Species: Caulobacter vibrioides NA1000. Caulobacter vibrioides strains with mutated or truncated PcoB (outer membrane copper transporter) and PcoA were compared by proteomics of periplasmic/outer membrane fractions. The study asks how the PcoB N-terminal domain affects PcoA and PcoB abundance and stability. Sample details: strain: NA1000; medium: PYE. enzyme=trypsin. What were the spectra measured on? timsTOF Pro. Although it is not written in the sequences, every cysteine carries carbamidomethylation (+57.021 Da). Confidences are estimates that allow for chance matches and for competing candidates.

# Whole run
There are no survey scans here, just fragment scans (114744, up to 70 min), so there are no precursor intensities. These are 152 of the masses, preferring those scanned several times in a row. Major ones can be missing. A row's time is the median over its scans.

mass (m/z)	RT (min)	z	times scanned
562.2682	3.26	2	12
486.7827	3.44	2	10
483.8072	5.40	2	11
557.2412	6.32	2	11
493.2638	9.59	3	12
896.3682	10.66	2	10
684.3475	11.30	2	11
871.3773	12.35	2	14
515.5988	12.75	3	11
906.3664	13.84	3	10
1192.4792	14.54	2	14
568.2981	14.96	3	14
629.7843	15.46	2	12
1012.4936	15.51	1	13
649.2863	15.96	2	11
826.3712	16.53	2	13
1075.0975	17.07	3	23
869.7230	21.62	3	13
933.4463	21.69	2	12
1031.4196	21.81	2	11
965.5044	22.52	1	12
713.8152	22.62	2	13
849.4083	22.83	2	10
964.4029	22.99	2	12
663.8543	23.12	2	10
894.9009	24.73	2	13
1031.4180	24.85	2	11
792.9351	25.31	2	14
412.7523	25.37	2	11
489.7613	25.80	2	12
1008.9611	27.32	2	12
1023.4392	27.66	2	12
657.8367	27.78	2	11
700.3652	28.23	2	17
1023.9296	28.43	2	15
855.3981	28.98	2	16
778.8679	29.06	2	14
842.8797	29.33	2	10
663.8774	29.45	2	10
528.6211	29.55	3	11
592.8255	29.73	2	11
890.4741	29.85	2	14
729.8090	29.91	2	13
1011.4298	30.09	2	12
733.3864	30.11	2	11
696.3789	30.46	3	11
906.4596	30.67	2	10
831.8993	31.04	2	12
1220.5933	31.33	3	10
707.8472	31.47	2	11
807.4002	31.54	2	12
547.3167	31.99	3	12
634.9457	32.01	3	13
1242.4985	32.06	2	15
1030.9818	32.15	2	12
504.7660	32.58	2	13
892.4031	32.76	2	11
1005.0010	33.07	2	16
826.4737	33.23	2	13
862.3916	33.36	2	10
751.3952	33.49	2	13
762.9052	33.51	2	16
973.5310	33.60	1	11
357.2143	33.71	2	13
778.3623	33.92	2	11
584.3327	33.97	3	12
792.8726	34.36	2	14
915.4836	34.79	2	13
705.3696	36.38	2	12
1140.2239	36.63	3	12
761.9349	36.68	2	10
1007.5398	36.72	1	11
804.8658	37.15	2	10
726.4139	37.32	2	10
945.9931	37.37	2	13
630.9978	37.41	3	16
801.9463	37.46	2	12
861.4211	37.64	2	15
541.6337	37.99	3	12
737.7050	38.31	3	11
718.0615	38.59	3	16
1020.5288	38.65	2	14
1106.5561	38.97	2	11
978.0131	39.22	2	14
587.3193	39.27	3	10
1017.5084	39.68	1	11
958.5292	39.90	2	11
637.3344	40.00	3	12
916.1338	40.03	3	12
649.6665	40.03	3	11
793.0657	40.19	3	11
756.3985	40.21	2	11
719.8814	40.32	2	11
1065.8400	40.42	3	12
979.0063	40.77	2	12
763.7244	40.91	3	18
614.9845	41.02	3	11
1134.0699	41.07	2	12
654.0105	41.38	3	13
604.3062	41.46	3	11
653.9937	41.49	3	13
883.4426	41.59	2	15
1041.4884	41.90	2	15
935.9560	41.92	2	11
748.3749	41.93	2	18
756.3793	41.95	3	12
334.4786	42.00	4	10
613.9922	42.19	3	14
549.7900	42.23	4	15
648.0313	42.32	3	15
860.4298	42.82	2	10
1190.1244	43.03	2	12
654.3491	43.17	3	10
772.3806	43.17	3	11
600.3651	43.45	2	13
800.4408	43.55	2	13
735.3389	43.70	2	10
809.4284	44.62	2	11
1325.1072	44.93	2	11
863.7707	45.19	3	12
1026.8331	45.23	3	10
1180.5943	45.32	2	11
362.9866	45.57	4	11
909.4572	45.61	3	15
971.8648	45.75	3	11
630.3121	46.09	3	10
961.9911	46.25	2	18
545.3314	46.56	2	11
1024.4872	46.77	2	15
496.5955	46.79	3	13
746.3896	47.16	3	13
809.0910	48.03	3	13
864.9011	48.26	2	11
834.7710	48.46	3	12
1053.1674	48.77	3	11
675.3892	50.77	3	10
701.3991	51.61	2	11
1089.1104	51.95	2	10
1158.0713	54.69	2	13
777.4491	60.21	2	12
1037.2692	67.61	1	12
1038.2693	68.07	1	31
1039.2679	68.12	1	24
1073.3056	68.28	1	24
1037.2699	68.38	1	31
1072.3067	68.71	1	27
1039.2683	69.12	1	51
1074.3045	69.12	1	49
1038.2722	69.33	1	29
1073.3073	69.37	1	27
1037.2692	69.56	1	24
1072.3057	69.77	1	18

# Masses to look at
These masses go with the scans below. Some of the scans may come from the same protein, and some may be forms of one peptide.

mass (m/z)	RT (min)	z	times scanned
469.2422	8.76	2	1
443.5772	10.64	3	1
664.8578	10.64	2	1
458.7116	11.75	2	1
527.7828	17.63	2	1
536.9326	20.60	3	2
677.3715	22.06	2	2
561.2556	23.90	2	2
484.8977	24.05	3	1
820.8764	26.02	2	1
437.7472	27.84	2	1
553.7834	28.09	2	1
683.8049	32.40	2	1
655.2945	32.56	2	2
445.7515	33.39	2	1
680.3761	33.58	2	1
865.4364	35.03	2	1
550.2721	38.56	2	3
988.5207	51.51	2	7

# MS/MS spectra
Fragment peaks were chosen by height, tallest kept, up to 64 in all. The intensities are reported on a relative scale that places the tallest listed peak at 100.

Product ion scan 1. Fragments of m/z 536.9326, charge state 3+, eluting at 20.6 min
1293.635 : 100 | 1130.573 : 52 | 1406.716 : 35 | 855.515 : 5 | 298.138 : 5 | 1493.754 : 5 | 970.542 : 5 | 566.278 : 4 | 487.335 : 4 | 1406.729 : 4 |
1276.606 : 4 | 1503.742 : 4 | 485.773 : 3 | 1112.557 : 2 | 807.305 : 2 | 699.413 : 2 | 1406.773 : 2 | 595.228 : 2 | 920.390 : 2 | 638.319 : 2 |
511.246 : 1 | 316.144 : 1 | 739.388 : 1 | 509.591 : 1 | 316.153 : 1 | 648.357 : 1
Leading candidate: DSLYCDRPDALKR (0.99)
Peaks accounted for:
y4 487.335
y6 699.413
y7 855.515
y8 970.542
y8^2 485.773
y9 1130.573
y10 1293.635
y11 1406.716
y12 1493.754
b3 316.153
y9-18 1112.557
y10-17 1276.606
y10-18^2 638.319
b3-18 298.138
internal YCDR 595.228

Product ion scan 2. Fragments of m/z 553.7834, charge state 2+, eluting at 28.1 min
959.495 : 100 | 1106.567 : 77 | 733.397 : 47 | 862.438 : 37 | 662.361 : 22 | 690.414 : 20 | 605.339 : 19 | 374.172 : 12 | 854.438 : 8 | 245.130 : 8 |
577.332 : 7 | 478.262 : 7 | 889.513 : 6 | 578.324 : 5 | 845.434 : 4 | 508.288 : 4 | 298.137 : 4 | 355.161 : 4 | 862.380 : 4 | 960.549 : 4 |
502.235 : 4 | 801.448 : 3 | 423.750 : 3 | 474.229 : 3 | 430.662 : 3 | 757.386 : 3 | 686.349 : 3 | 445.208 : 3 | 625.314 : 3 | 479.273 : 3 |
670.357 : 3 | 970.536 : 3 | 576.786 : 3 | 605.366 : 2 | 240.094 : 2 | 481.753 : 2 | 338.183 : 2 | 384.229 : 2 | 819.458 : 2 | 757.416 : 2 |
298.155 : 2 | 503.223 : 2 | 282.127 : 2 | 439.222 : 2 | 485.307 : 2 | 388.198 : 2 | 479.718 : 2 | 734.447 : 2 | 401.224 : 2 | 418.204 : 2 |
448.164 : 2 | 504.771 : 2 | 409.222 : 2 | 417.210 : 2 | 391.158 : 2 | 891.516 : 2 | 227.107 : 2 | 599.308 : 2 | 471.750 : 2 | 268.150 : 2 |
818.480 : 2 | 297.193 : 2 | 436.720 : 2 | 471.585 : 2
Leading candidate: FPEAGPVAYR (0.99)
Peaks accounted for:
y2 338.183
y3 409.222
y4 508.288
y5 605.339
y6 662.361
y7 733.397
y8 862.438
y9 959.495
b2 245.130
b3 374.172
b4 445.208
b5 502.235
precursor 1106.567
internal PEAG 355.161

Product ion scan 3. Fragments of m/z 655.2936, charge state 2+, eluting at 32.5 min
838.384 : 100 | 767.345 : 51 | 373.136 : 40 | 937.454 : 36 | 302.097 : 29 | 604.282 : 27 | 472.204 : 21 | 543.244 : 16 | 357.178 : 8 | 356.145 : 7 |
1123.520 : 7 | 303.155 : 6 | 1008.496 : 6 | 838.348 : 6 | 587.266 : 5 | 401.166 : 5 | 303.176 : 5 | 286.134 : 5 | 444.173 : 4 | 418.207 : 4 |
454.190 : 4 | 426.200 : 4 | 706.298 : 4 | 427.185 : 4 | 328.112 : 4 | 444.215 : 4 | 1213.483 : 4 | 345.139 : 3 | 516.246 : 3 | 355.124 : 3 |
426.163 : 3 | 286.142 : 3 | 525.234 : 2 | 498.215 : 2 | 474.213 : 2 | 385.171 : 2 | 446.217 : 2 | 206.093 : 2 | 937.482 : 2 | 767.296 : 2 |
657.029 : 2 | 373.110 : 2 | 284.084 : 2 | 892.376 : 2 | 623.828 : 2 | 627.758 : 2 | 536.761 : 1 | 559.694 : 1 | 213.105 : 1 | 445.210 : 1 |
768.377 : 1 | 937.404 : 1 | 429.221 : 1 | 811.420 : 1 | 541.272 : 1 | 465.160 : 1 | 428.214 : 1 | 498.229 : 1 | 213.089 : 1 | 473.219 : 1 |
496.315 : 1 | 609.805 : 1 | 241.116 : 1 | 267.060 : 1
Leading candidate: DADAVAYWDAGR (0.99)
Peaks accounted for:
y3 303.176
y4 418.207
y5 604.282
y6 767.345
y7 838.384
y8 937.454
y9 1008.496
y10 1123.520
b3 302.097
b4 373.136
b5 472.204
b6 543.244
b7 706.298
b8 892.376
y5-17 587.266
b3-18 284.084
b4-18 355.124
b5-18 454.190
b6-18 525.234
a4 345.139
internal DAV 286.142
internal ADAV 357.178

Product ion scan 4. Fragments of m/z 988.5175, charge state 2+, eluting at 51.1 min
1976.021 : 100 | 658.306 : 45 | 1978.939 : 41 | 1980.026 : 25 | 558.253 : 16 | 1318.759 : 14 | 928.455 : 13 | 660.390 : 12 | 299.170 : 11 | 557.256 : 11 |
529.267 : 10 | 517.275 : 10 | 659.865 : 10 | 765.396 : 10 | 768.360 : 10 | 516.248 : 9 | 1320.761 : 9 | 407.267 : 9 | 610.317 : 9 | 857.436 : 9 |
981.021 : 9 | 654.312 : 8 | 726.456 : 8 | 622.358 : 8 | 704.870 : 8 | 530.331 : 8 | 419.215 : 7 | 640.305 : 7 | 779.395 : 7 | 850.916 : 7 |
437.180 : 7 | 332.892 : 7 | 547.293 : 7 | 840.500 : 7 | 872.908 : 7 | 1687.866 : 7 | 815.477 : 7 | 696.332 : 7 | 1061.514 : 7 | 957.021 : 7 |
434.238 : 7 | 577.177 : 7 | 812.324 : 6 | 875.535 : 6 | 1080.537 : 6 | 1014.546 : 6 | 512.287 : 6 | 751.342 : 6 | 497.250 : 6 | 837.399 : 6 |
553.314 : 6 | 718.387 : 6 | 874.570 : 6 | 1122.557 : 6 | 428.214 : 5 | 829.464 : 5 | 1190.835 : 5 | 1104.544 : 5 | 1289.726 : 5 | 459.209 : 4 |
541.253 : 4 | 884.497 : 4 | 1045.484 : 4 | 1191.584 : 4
Leading candidate: DLAQETPPNLGDGLPGLLR (0.60); or none of these (0.40)
Peaks accounted for:
y8 840.500
y13 1318.759
y13^2 659.865
b4 428.214
b5 557.256
b6 658.306
b6-18 640.305
b10-18 1061.514
a5 529.267

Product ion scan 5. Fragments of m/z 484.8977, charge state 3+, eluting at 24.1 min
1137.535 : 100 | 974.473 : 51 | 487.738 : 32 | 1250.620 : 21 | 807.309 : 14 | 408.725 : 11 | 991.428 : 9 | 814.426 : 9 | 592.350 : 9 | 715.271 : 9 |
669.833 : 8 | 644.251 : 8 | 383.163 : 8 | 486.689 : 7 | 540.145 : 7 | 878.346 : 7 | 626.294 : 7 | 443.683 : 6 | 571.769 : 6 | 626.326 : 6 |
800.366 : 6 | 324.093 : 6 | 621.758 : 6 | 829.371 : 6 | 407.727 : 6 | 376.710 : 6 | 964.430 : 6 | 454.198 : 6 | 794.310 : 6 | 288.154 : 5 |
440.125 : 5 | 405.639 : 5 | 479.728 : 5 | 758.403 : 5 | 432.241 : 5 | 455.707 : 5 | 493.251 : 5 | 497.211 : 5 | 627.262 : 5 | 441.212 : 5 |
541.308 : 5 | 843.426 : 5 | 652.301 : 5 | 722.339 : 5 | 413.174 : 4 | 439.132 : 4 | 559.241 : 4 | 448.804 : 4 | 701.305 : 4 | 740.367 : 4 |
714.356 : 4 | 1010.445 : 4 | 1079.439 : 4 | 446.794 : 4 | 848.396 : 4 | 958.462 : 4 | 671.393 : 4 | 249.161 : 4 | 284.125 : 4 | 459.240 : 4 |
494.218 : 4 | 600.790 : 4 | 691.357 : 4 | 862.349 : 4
Compared with scan 1, this peptide measures about 156.10 Da lighter. Shifted by that mass, divided by the ion's charge: scan 1's y8^2 to 407.727 (y7^2 here), y9 to 974.473 (y8 here), y10 to 1137.535 (y9 here), y11 to 1250.620 (y10 here).
Leading candidate: DSLYCDRPDALK (0.90)
Peaks accounted for:
y7^2 407.727
y8 974.473
y8^2 487.738
y9 1137.535
y10 1250.620
a3 288.154
internal PDA 284.125

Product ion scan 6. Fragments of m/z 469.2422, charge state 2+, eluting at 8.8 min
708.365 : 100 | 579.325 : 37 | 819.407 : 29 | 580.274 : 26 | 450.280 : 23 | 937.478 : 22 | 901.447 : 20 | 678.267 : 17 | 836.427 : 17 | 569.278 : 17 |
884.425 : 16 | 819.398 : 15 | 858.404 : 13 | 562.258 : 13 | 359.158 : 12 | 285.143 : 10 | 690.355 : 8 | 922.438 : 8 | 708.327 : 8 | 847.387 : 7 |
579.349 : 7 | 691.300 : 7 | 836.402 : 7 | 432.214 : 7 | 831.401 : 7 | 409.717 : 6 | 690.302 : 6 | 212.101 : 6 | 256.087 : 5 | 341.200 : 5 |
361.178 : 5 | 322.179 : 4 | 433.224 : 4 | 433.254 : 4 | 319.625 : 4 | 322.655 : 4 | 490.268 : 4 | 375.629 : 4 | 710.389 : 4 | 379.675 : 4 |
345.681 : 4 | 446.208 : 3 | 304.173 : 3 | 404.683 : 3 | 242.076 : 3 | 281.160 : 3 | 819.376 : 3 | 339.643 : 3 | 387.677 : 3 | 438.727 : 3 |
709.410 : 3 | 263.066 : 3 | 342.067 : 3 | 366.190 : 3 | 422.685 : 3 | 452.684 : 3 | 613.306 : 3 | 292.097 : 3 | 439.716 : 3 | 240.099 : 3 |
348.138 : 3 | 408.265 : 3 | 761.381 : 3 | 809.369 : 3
Leading candidate: TQEEFRK (0.98)
Peaks accounted for:
y3 450.280
y4 579.325
y5 708.365
y6 836.427
b3 359.158
y3-17 433.254
y4-18^2 281.160
y5-18 690.355
y5-18^2 345.681
y6-17 819.398
y6-18^2 409.717
b2-18 212.101
b6-17^2 387.677
precursor 937.478
internal EEFR 562.258

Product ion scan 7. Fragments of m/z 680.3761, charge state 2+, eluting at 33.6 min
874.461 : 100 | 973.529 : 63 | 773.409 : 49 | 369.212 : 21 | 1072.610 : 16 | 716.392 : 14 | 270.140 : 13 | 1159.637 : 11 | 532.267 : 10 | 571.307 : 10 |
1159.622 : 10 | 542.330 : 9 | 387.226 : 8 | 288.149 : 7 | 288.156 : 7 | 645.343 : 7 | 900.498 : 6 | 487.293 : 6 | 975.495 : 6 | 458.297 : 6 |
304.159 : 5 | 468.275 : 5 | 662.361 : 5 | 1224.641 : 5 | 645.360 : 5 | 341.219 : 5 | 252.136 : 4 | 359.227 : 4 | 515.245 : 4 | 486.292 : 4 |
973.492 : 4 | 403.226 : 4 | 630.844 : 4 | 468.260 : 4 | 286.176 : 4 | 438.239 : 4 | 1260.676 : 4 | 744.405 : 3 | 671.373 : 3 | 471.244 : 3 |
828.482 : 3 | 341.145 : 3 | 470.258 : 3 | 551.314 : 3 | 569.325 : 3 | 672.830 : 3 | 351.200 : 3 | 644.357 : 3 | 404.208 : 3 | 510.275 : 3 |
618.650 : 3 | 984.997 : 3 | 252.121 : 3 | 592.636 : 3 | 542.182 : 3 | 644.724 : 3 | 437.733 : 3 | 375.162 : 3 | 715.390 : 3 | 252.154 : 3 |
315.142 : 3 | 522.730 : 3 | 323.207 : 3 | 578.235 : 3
Leading candidate: VTSVVTGALEVER (0.99)
Peaks accounted for:
y2 304.159
y3 403.226
y4 532.267
y5 645.360
y6 716.392
y7 773.409
y8 874.461
y8^2 437.733
y9 973.529
y10 1072.610
y11 1159.637
y12 1260.676
y12^2 630.844
b3 288.156
b4 387.226
b5 486.292
b7 644.357
b8 715.390
b9 828.482
y4-17 515.245
y11-18^2 571.307
b3-18 270.140
b4-18 369.212
b5-18 468.275
b6-18 569.325
a4 359.227
a5 458.297
precursor-18^2 671.373
internal SVV 286.176
internal LEVE 471.244

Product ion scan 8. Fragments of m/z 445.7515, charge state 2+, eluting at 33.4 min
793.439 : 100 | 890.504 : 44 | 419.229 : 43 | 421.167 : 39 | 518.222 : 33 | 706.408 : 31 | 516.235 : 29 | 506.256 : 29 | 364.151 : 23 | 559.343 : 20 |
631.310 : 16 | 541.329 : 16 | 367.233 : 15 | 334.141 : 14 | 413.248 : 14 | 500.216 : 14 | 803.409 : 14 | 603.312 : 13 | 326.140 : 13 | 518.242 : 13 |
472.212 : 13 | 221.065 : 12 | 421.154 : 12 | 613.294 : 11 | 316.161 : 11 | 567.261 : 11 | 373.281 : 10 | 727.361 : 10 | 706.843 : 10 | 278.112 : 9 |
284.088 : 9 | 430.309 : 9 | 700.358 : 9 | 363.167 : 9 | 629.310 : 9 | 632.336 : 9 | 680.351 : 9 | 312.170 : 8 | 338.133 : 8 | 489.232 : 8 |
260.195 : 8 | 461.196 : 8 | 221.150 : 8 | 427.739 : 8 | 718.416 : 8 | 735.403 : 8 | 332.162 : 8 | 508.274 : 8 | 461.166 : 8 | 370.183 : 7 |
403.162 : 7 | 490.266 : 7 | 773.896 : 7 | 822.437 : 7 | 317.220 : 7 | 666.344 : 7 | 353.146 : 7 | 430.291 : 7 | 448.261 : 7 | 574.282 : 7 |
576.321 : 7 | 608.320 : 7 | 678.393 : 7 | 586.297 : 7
Leading candidate: PSFADIIK (0.55); or PSFEGIIK (0.15); or none of these (0.30)
Different peptides fit this precursor.
Fragments explained for the first candidate:
y2 260.195
y3 373.281
y5 559.343
y6 706.408
y7 793.439
b3 332.162
b5 518.222
b6 631.310
y5-18 541.329
b5-18 500.216
b6-18 613.294
a6 603.312
internal FAD 334.141
internal SFAD 421.167

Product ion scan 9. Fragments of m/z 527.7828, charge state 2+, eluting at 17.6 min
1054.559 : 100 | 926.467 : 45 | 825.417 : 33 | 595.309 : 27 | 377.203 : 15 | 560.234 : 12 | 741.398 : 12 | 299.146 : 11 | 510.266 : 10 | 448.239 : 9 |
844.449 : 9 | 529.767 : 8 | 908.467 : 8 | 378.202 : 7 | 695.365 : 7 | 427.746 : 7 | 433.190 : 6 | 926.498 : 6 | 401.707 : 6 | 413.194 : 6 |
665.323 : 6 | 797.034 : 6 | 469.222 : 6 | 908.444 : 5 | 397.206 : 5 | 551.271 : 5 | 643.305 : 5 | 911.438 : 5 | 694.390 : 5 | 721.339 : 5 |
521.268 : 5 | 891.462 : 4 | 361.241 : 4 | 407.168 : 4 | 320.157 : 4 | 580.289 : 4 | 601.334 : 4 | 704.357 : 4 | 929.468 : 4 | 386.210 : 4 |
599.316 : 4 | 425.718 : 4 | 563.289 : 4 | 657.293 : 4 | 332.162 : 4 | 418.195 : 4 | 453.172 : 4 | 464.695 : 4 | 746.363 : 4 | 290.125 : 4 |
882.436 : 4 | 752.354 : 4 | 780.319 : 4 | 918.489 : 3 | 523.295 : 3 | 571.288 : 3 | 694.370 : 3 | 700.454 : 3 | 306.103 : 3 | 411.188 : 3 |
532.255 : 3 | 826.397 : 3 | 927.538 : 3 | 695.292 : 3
Leading candidate: KTMVFATEK (0.99)
Peaks accounted for:
y3 377.203
y4 448.239
y5 595.309
y6 694.370
y7 825.417
y8 926.467
precursor 1054.559
internal TMV 332.162

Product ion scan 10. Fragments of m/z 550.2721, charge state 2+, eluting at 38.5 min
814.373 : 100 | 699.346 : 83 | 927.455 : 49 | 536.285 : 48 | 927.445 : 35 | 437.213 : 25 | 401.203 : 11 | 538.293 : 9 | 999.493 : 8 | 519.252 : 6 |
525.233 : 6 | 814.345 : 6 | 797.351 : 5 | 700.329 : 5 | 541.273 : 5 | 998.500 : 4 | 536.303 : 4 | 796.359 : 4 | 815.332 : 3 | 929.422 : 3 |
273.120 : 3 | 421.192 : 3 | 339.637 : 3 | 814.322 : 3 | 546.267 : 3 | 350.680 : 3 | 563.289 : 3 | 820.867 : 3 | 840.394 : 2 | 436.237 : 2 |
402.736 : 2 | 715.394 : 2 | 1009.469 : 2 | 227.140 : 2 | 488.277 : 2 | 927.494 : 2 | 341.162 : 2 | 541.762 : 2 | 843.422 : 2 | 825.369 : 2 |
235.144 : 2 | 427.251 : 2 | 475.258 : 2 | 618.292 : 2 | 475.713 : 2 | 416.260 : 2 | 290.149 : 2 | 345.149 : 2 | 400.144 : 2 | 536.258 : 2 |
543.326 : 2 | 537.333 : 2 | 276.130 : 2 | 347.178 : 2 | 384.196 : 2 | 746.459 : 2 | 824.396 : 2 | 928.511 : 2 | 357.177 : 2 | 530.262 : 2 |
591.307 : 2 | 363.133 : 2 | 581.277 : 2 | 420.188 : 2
Leading candidate: TALDYVFDR (0.99)
Peaks accounted for:
y2 290.149
y3 437.213
y4 536.285
y5 699.346
y6 814.373
y7 927.455
y8 998.500
b4 401.203
y2-17 273.120
y3-17 420.188
y4-17 519.252
y6-18 796.359
y6-17 797.351
precursor-18^2 541.273
precursor-17^2 541.762
internal DYVF 525.233

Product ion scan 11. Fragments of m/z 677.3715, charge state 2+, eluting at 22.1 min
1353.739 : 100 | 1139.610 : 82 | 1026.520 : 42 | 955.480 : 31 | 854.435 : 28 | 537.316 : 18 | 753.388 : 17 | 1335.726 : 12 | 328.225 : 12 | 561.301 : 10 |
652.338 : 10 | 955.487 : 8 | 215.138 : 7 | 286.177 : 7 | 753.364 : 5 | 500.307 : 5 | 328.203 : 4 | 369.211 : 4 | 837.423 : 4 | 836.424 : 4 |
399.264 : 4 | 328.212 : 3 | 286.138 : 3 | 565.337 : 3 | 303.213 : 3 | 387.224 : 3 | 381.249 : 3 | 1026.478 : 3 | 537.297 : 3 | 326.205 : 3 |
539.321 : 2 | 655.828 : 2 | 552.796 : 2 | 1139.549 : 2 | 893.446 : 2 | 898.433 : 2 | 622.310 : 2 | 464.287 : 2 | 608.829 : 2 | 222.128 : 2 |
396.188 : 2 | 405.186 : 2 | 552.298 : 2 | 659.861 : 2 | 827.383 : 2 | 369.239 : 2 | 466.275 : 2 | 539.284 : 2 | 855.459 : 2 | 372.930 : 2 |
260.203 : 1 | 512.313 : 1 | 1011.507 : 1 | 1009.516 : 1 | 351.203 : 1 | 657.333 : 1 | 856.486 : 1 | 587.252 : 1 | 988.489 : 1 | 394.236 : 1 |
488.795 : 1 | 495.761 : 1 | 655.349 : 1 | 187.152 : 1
Leading candidate: TILATTTDAYRK (0.99)
Peaks accounted for:
y2 303.213
y3 466.275
y4 537.316
y5 652.338
y6 753.388
y7 854.435
y8 955.487
y9 1026.520
y10 1139.610
b2 215.138
b3 328.225
b4 399.264
b5 500.307
y7-18 836.424
y7-17 837.423
y10-18^2 561.301
b4-18 381.249
precursor 1353.739
internal LAT 286.177
internal LATT 387.224

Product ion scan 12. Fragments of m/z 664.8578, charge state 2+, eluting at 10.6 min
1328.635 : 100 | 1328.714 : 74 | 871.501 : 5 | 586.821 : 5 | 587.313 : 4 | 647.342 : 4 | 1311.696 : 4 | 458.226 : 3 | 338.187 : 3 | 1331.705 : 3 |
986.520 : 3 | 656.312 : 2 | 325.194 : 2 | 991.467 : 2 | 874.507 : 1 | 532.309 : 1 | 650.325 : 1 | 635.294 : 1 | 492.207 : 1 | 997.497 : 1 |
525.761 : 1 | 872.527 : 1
Leading candidate: GVSVDPNKAEGKK (0.90)
Peaks accounted for:
y5 532.309
y8 871.501
y9 986.520
y11^2 586.821
b5 458.226
b10 997.497
precursor 1328.714

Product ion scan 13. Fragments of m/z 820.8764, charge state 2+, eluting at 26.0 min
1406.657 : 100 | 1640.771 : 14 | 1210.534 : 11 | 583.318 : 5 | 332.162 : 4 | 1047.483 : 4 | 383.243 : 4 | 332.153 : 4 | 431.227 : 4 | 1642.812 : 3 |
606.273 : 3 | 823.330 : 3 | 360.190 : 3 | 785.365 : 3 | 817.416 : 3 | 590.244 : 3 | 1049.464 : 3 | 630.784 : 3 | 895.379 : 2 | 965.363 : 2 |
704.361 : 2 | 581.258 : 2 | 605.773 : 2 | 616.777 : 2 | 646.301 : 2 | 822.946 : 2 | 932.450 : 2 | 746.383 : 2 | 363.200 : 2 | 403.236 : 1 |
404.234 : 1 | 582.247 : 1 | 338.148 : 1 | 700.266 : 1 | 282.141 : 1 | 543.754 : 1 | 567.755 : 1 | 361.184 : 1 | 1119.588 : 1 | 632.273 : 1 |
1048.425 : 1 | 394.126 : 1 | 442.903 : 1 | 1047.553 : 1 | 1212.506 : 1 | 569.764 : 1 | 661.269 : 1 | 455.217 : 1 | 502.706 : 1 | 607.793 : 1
Leading candidate: AYPVYDDAYAEHVK (0.90)
Peaks accounted for:
y3 383.243
y5 583.318
y6 746.383
y7 817.416
y8 932.450
y9 1047.483
y10 1210.534
y10^2 605.773
y12 1406.657
y13^2 785.365
b3 332.162
b4 431.227
b8 895.379
y11-18^2 646.301
a4 403.236
internal AEH 338.148
internal YPV 360.190
internal YDD 394.126
internal PVYDD 590.244

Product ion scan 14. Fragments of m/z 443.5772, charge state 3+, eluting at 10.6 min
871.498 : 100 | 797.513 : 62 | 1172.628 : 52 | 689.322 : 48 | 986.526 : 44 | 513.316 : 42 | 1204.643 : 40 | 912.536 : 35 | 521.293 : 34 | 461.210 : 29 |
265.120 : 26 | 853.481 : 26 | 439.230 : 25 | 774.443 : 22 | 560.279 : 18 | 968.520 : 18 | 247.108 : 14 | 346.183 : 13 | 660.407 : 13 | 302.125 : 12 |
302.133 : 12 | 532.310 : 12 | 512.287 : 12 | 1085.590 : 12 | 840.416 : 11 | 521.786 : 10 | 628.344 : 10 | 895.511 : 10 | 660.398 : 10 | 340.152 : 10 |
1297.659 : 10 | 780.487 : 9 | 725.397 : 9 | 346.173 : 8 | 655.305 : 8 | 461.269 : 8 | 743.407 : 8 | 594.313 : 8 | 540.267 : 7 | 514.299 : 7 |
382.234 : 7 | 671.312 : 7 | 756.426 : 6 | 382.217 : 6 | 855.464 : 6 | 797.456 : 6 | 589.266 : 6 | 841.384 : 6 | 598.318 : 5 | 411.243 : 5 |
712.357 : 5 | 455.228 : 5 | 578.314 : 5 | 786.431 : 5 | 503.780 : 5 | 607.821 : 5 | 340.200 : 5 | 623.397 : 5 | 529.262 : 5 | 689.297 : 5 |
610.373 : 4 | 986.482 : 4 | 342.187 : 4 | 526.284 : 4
The same neutral mass as scan 12, at another charge and at about the same time. Recurring here: scan 12's y5, y8 and y9.
Leading candidate: GVSVDPNKAEGKK (0.99)
Peaks accounted for:
y4 461.269
y5 532.310
y6 660.407
y7 774.443
y8 871.498
y9 986.526
y10 1085.590
y11 1172.628
y5-18 514.299
y7-18 756.426
y8-18 853.481
y9-18 968.520
y11-17^2 578.314
internal SVD 302.133
internal PNK 340.200

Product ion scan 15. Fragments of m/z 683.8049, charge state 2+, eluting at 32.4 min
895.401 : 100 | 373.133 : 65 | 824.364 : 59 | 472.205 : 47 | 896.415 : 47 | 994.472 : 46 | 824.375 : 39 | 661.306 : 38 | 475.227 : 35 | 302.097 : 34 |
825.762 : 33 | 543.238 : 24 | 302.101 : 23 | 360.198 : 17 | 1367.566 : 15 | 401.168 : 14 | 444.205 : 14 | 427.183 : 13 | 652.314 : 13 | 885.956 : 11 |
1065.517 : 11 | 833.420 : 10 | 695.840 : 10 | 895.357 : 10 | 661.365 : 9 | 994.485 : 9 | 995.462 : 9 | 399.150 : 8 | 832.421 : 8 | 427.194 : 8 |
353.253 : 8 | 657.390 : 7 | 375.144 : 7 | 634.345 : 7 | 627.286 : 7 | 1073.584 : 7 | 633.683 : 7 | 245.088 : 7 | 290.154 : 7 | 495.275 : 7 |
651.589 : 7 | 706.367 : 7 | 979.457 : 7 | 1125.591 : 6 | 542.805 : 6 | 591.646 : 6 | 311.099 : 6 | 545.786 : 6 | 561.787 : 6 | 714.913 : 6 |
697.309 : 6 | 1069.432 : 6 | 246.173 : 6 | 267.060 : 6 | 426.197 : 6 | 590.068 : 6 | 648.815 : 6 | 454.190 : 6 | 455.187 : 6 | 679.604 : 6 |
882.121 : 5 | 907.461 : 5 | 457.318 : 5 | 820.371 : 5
Against scan 3, this peptide measures about 57.02 Da heavier. Recurring here: scan 3's b3, b4, b5 and b6. Shifted by that mass: that scan's y3 to 360.198 (y4 here), y4 to 475.227 (y5 here), y5 to 661.306 (y6 here), y6 to 824.364 (y7 here), y7 to 895.401 (y8 here).
Leading candidate: DADAVAYWDAGRG (0.99)
Peaks accounted for:
y4 360.198
y5 475.227
y6 661.306
y7 824.364
y8 895.401
y9 994.472
y10 1065.517
b3 302.097
b4 373.133
b5 472.205
b6 543.238
b5-18 454.190
a5 444.205

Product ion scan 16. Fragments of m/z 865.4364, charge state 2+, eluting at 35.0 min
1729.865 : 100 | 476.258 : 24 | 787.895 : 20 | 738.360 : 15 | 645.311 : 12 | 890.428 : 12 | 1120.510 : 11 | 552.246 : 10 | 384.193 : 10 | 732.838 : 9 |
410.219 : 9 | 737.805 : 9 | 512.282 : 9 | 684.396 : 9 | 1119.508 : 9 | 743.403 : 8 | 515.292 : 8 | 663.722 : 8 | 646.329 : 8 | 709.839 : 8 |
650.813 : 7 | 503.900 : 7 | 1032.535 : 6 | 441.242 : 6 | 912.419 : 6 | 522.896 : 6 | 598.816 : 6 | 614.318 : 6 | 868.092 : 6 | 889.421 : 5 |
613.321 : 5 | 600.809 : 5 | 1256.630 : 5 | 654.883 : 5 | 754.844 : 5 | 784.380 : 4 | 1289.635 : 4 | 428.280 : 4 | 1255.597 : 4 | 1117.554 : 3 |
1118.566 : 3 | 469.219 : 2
Leading candidate: GVVGGAAVTEEFHPGFR (0.90)
Peaks accounted for:
y4 476.258
y5 613.321
y7 889.421
y9 1119.508
y11 1289.635
y11^2 645.311
b6 441.242
b7 512.282
b12 1117.554
precursor 1729.865
b12 isotope 1118.566
y9 isotope 1120.510

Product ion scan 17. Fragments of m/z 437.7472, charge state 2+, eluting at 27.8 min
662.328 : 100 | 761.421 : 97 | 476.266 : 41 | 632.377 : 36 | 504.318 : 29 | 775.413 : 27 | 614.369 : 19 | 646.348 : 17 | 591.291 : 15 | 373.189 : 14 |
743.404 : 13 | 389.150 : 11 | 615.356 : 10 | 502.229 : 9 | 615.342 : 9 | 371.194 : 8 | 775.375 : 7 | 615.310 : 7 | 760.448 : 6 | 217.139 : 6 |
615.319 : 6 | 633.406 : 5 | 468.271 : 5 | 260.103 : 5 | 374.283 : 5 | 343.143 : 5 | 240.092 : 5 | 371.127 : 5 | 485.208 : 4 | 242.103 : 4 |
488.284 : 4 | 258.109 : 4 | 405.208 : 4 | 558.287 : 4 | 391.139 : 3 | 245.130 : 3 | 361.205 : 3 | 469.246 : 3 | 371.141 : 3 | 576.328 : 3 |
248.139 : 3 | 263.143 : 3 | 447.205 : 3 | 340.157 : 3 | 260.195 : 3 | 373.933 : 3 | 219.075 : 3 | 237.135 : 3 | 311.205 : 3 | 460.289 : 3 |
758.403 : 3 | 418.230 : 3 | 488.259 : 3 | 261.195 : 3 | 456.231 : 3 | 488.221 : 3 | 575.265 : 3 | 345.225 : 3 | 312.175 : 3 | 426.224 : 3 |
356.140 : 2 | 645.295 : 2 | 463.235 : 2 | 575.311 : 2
Leading candidate: VIADMGLR (0.85); or none of these (0.15)
Peaks accounted for:
y3 345.225
y4 476.266
y5 591.291
y6 662.328
y7 775.413

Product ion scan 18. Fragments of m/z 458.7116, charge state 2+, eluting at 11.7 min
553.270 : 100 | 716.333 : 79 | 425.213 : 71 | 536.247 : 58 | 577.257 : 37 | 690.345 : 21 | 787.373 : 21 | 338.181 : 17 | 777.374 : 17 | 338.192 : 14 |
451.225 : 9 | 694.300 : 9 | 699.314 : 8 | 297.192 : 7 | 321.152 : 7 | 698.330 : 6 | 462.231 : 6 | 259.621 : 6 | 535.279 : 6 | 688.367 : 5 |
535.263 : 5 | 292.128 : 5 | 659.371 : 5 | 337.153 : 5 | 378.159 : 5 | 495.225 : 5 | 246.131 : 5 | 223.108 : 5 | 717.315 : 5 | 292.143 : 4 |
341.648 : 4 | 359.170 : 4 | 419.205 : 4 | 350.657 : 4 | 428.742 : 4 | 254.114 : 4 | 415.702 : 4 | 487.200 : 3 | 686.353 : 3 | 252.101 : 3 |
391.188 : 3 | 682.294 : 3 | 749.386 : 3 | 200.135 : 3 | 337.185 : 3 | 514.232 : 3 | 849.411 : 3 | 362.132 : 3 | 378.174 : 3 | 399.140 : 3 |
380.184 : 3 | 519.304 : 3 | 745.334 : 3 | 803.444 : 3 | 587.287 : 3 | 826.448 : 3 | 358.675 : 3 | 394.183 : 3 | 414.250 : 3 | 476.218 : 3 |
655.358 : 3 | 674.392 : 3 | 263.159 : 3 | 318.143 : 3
Leading candidate: EAYQSYR (0.99)
Peaks accounted for:
y2 338.181
y3 425.213
y4 553.270
y5 716.333
y6 787.373
y2-17 321.152
y4-18 535.263
y4-17 536.247
y5-18 698.330
y5-17 699.314
internal YQ 292.128

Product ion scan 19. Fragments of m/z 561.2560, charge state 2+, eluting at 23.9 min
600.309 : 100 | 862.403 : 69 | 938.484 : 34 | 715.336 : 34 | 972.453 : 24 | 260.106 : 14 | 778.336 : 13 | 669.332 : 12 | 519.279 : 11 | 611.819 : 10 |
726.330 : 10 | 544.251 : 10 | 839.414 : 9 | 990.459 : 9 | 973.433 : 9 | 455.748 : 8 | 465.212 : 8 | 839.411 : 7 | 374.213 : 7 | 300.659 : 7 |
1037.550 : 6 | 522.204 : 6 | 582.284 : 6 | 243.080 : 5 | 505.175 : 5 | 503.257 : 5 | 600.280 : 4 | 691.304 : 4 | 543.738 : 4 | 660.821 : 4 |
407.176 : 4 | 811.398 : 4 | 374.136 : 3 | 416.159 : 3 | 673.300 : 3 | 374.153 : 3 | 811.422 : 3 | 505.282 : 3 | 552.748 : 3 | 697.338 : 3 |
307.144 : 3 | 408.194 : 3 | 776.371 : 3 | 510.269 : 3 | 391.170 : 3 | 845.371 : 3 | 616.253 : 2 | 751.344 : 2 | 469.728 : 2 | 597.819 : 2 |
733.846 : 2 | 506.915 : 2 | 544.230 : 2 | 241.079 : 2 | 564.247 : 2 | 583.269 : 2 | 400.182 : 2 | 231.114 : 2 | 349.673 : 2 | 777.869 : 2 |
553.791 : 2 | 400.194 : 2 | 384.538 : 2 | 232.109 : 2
Leading candidate: MQFDPEQAR (0.99)
Peaks accounted for:
y3 374.213
y4 503.257
y5 600.309
y5^2 300.659
y6 715.336
y7 862.403
y8 990.459
b2 260.106
b3 407.176
b4 522.204
y7-17 845.371
y8-18 972.453
y8-17 973.433
b2-17 243.080
b4-17 505.175
a2 232.109

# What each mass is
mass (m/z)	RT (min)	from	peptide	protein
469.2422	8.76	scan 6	TQEEFRK	Pyridine nucleotide-disulfide oxidoreductase domain-containing protein 2 (A0A0H3CEC1)
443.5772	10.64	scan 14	GVSVDPNKAEGKK	ileS
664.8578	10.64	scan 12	GVSVDPNKAEGKK	ileS
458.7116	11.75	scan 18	EAYQSYR	ileS
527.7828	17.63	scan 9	KTMVFATEK	Glutathione S-transferase (A0A0H3C9Q2)
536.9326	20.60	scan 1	DSLYCDRPDALKR	ileS
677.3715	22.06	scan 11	TILATTTDAYRK	ileS
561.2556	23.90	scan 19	MQFDPEQAR	Uncharacterized protein (A0A0H3C6N9)
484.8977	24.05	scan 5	DSLYCDRPDALK	ileS
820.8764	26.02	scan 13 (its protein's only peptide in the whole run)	AYPVYDDAYAEHVK	Protoporphyrinogen oxidase (A0A0H3C6L7) (rests on one peptide)
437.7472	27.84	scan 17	VIADMGLR	Pyridine nucleotide-disulfide oxidoreductase domain-containing protein 2 (A0A0H3CEC1)
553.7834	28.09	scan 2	FPEAGPVAYR	ileS
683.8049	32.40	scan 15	DADAVAYWDAGRG	ileS
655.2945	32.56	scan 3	DADAVAYWDAGR	ileS
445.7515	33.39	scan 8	PSFADIIK (uncertain)	-
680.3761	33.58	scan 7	VTSVVTGALEVER	ileS
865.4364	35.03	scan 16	GVVGGAAVTEEFHPGFR	Pyridine nucleotide-disulfide oxidoreductase domain-containing protein 2 (A0A0H3CEC1)
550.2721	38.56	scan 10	TALDYVFDR	ileS
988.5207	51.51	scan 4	DLAQETPPNLGDGLPGLLR (uncertain)	Pyridine nucleotide-disulfide oxidoreductase domain-containing protein 2 (A0A0H3CEC1), if the peptide is right

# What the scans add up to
- Scans 1, 2, 3, 5, 7, 10, 11, 12, 14, 15 and 18: 10 peptides of Isoleucine--tRNA ligase (ileS, Q9AAA5). These scans cover residues 683-694, 741-747, 773-785, 790-798, 819-828, 852-864, 921-933 and 957-969 of its 969 residues.
- Scans 6, 16 and 17: 3 peptides of Pyridine nucleotide-disulfide oxidoreductase domain-containing protein 2 (CCNA_03221, A0A0H3CEC1). These scans cover residues 39-55, 70-77 and 109-115 of its 543 residues. Scan 4 may belong here too.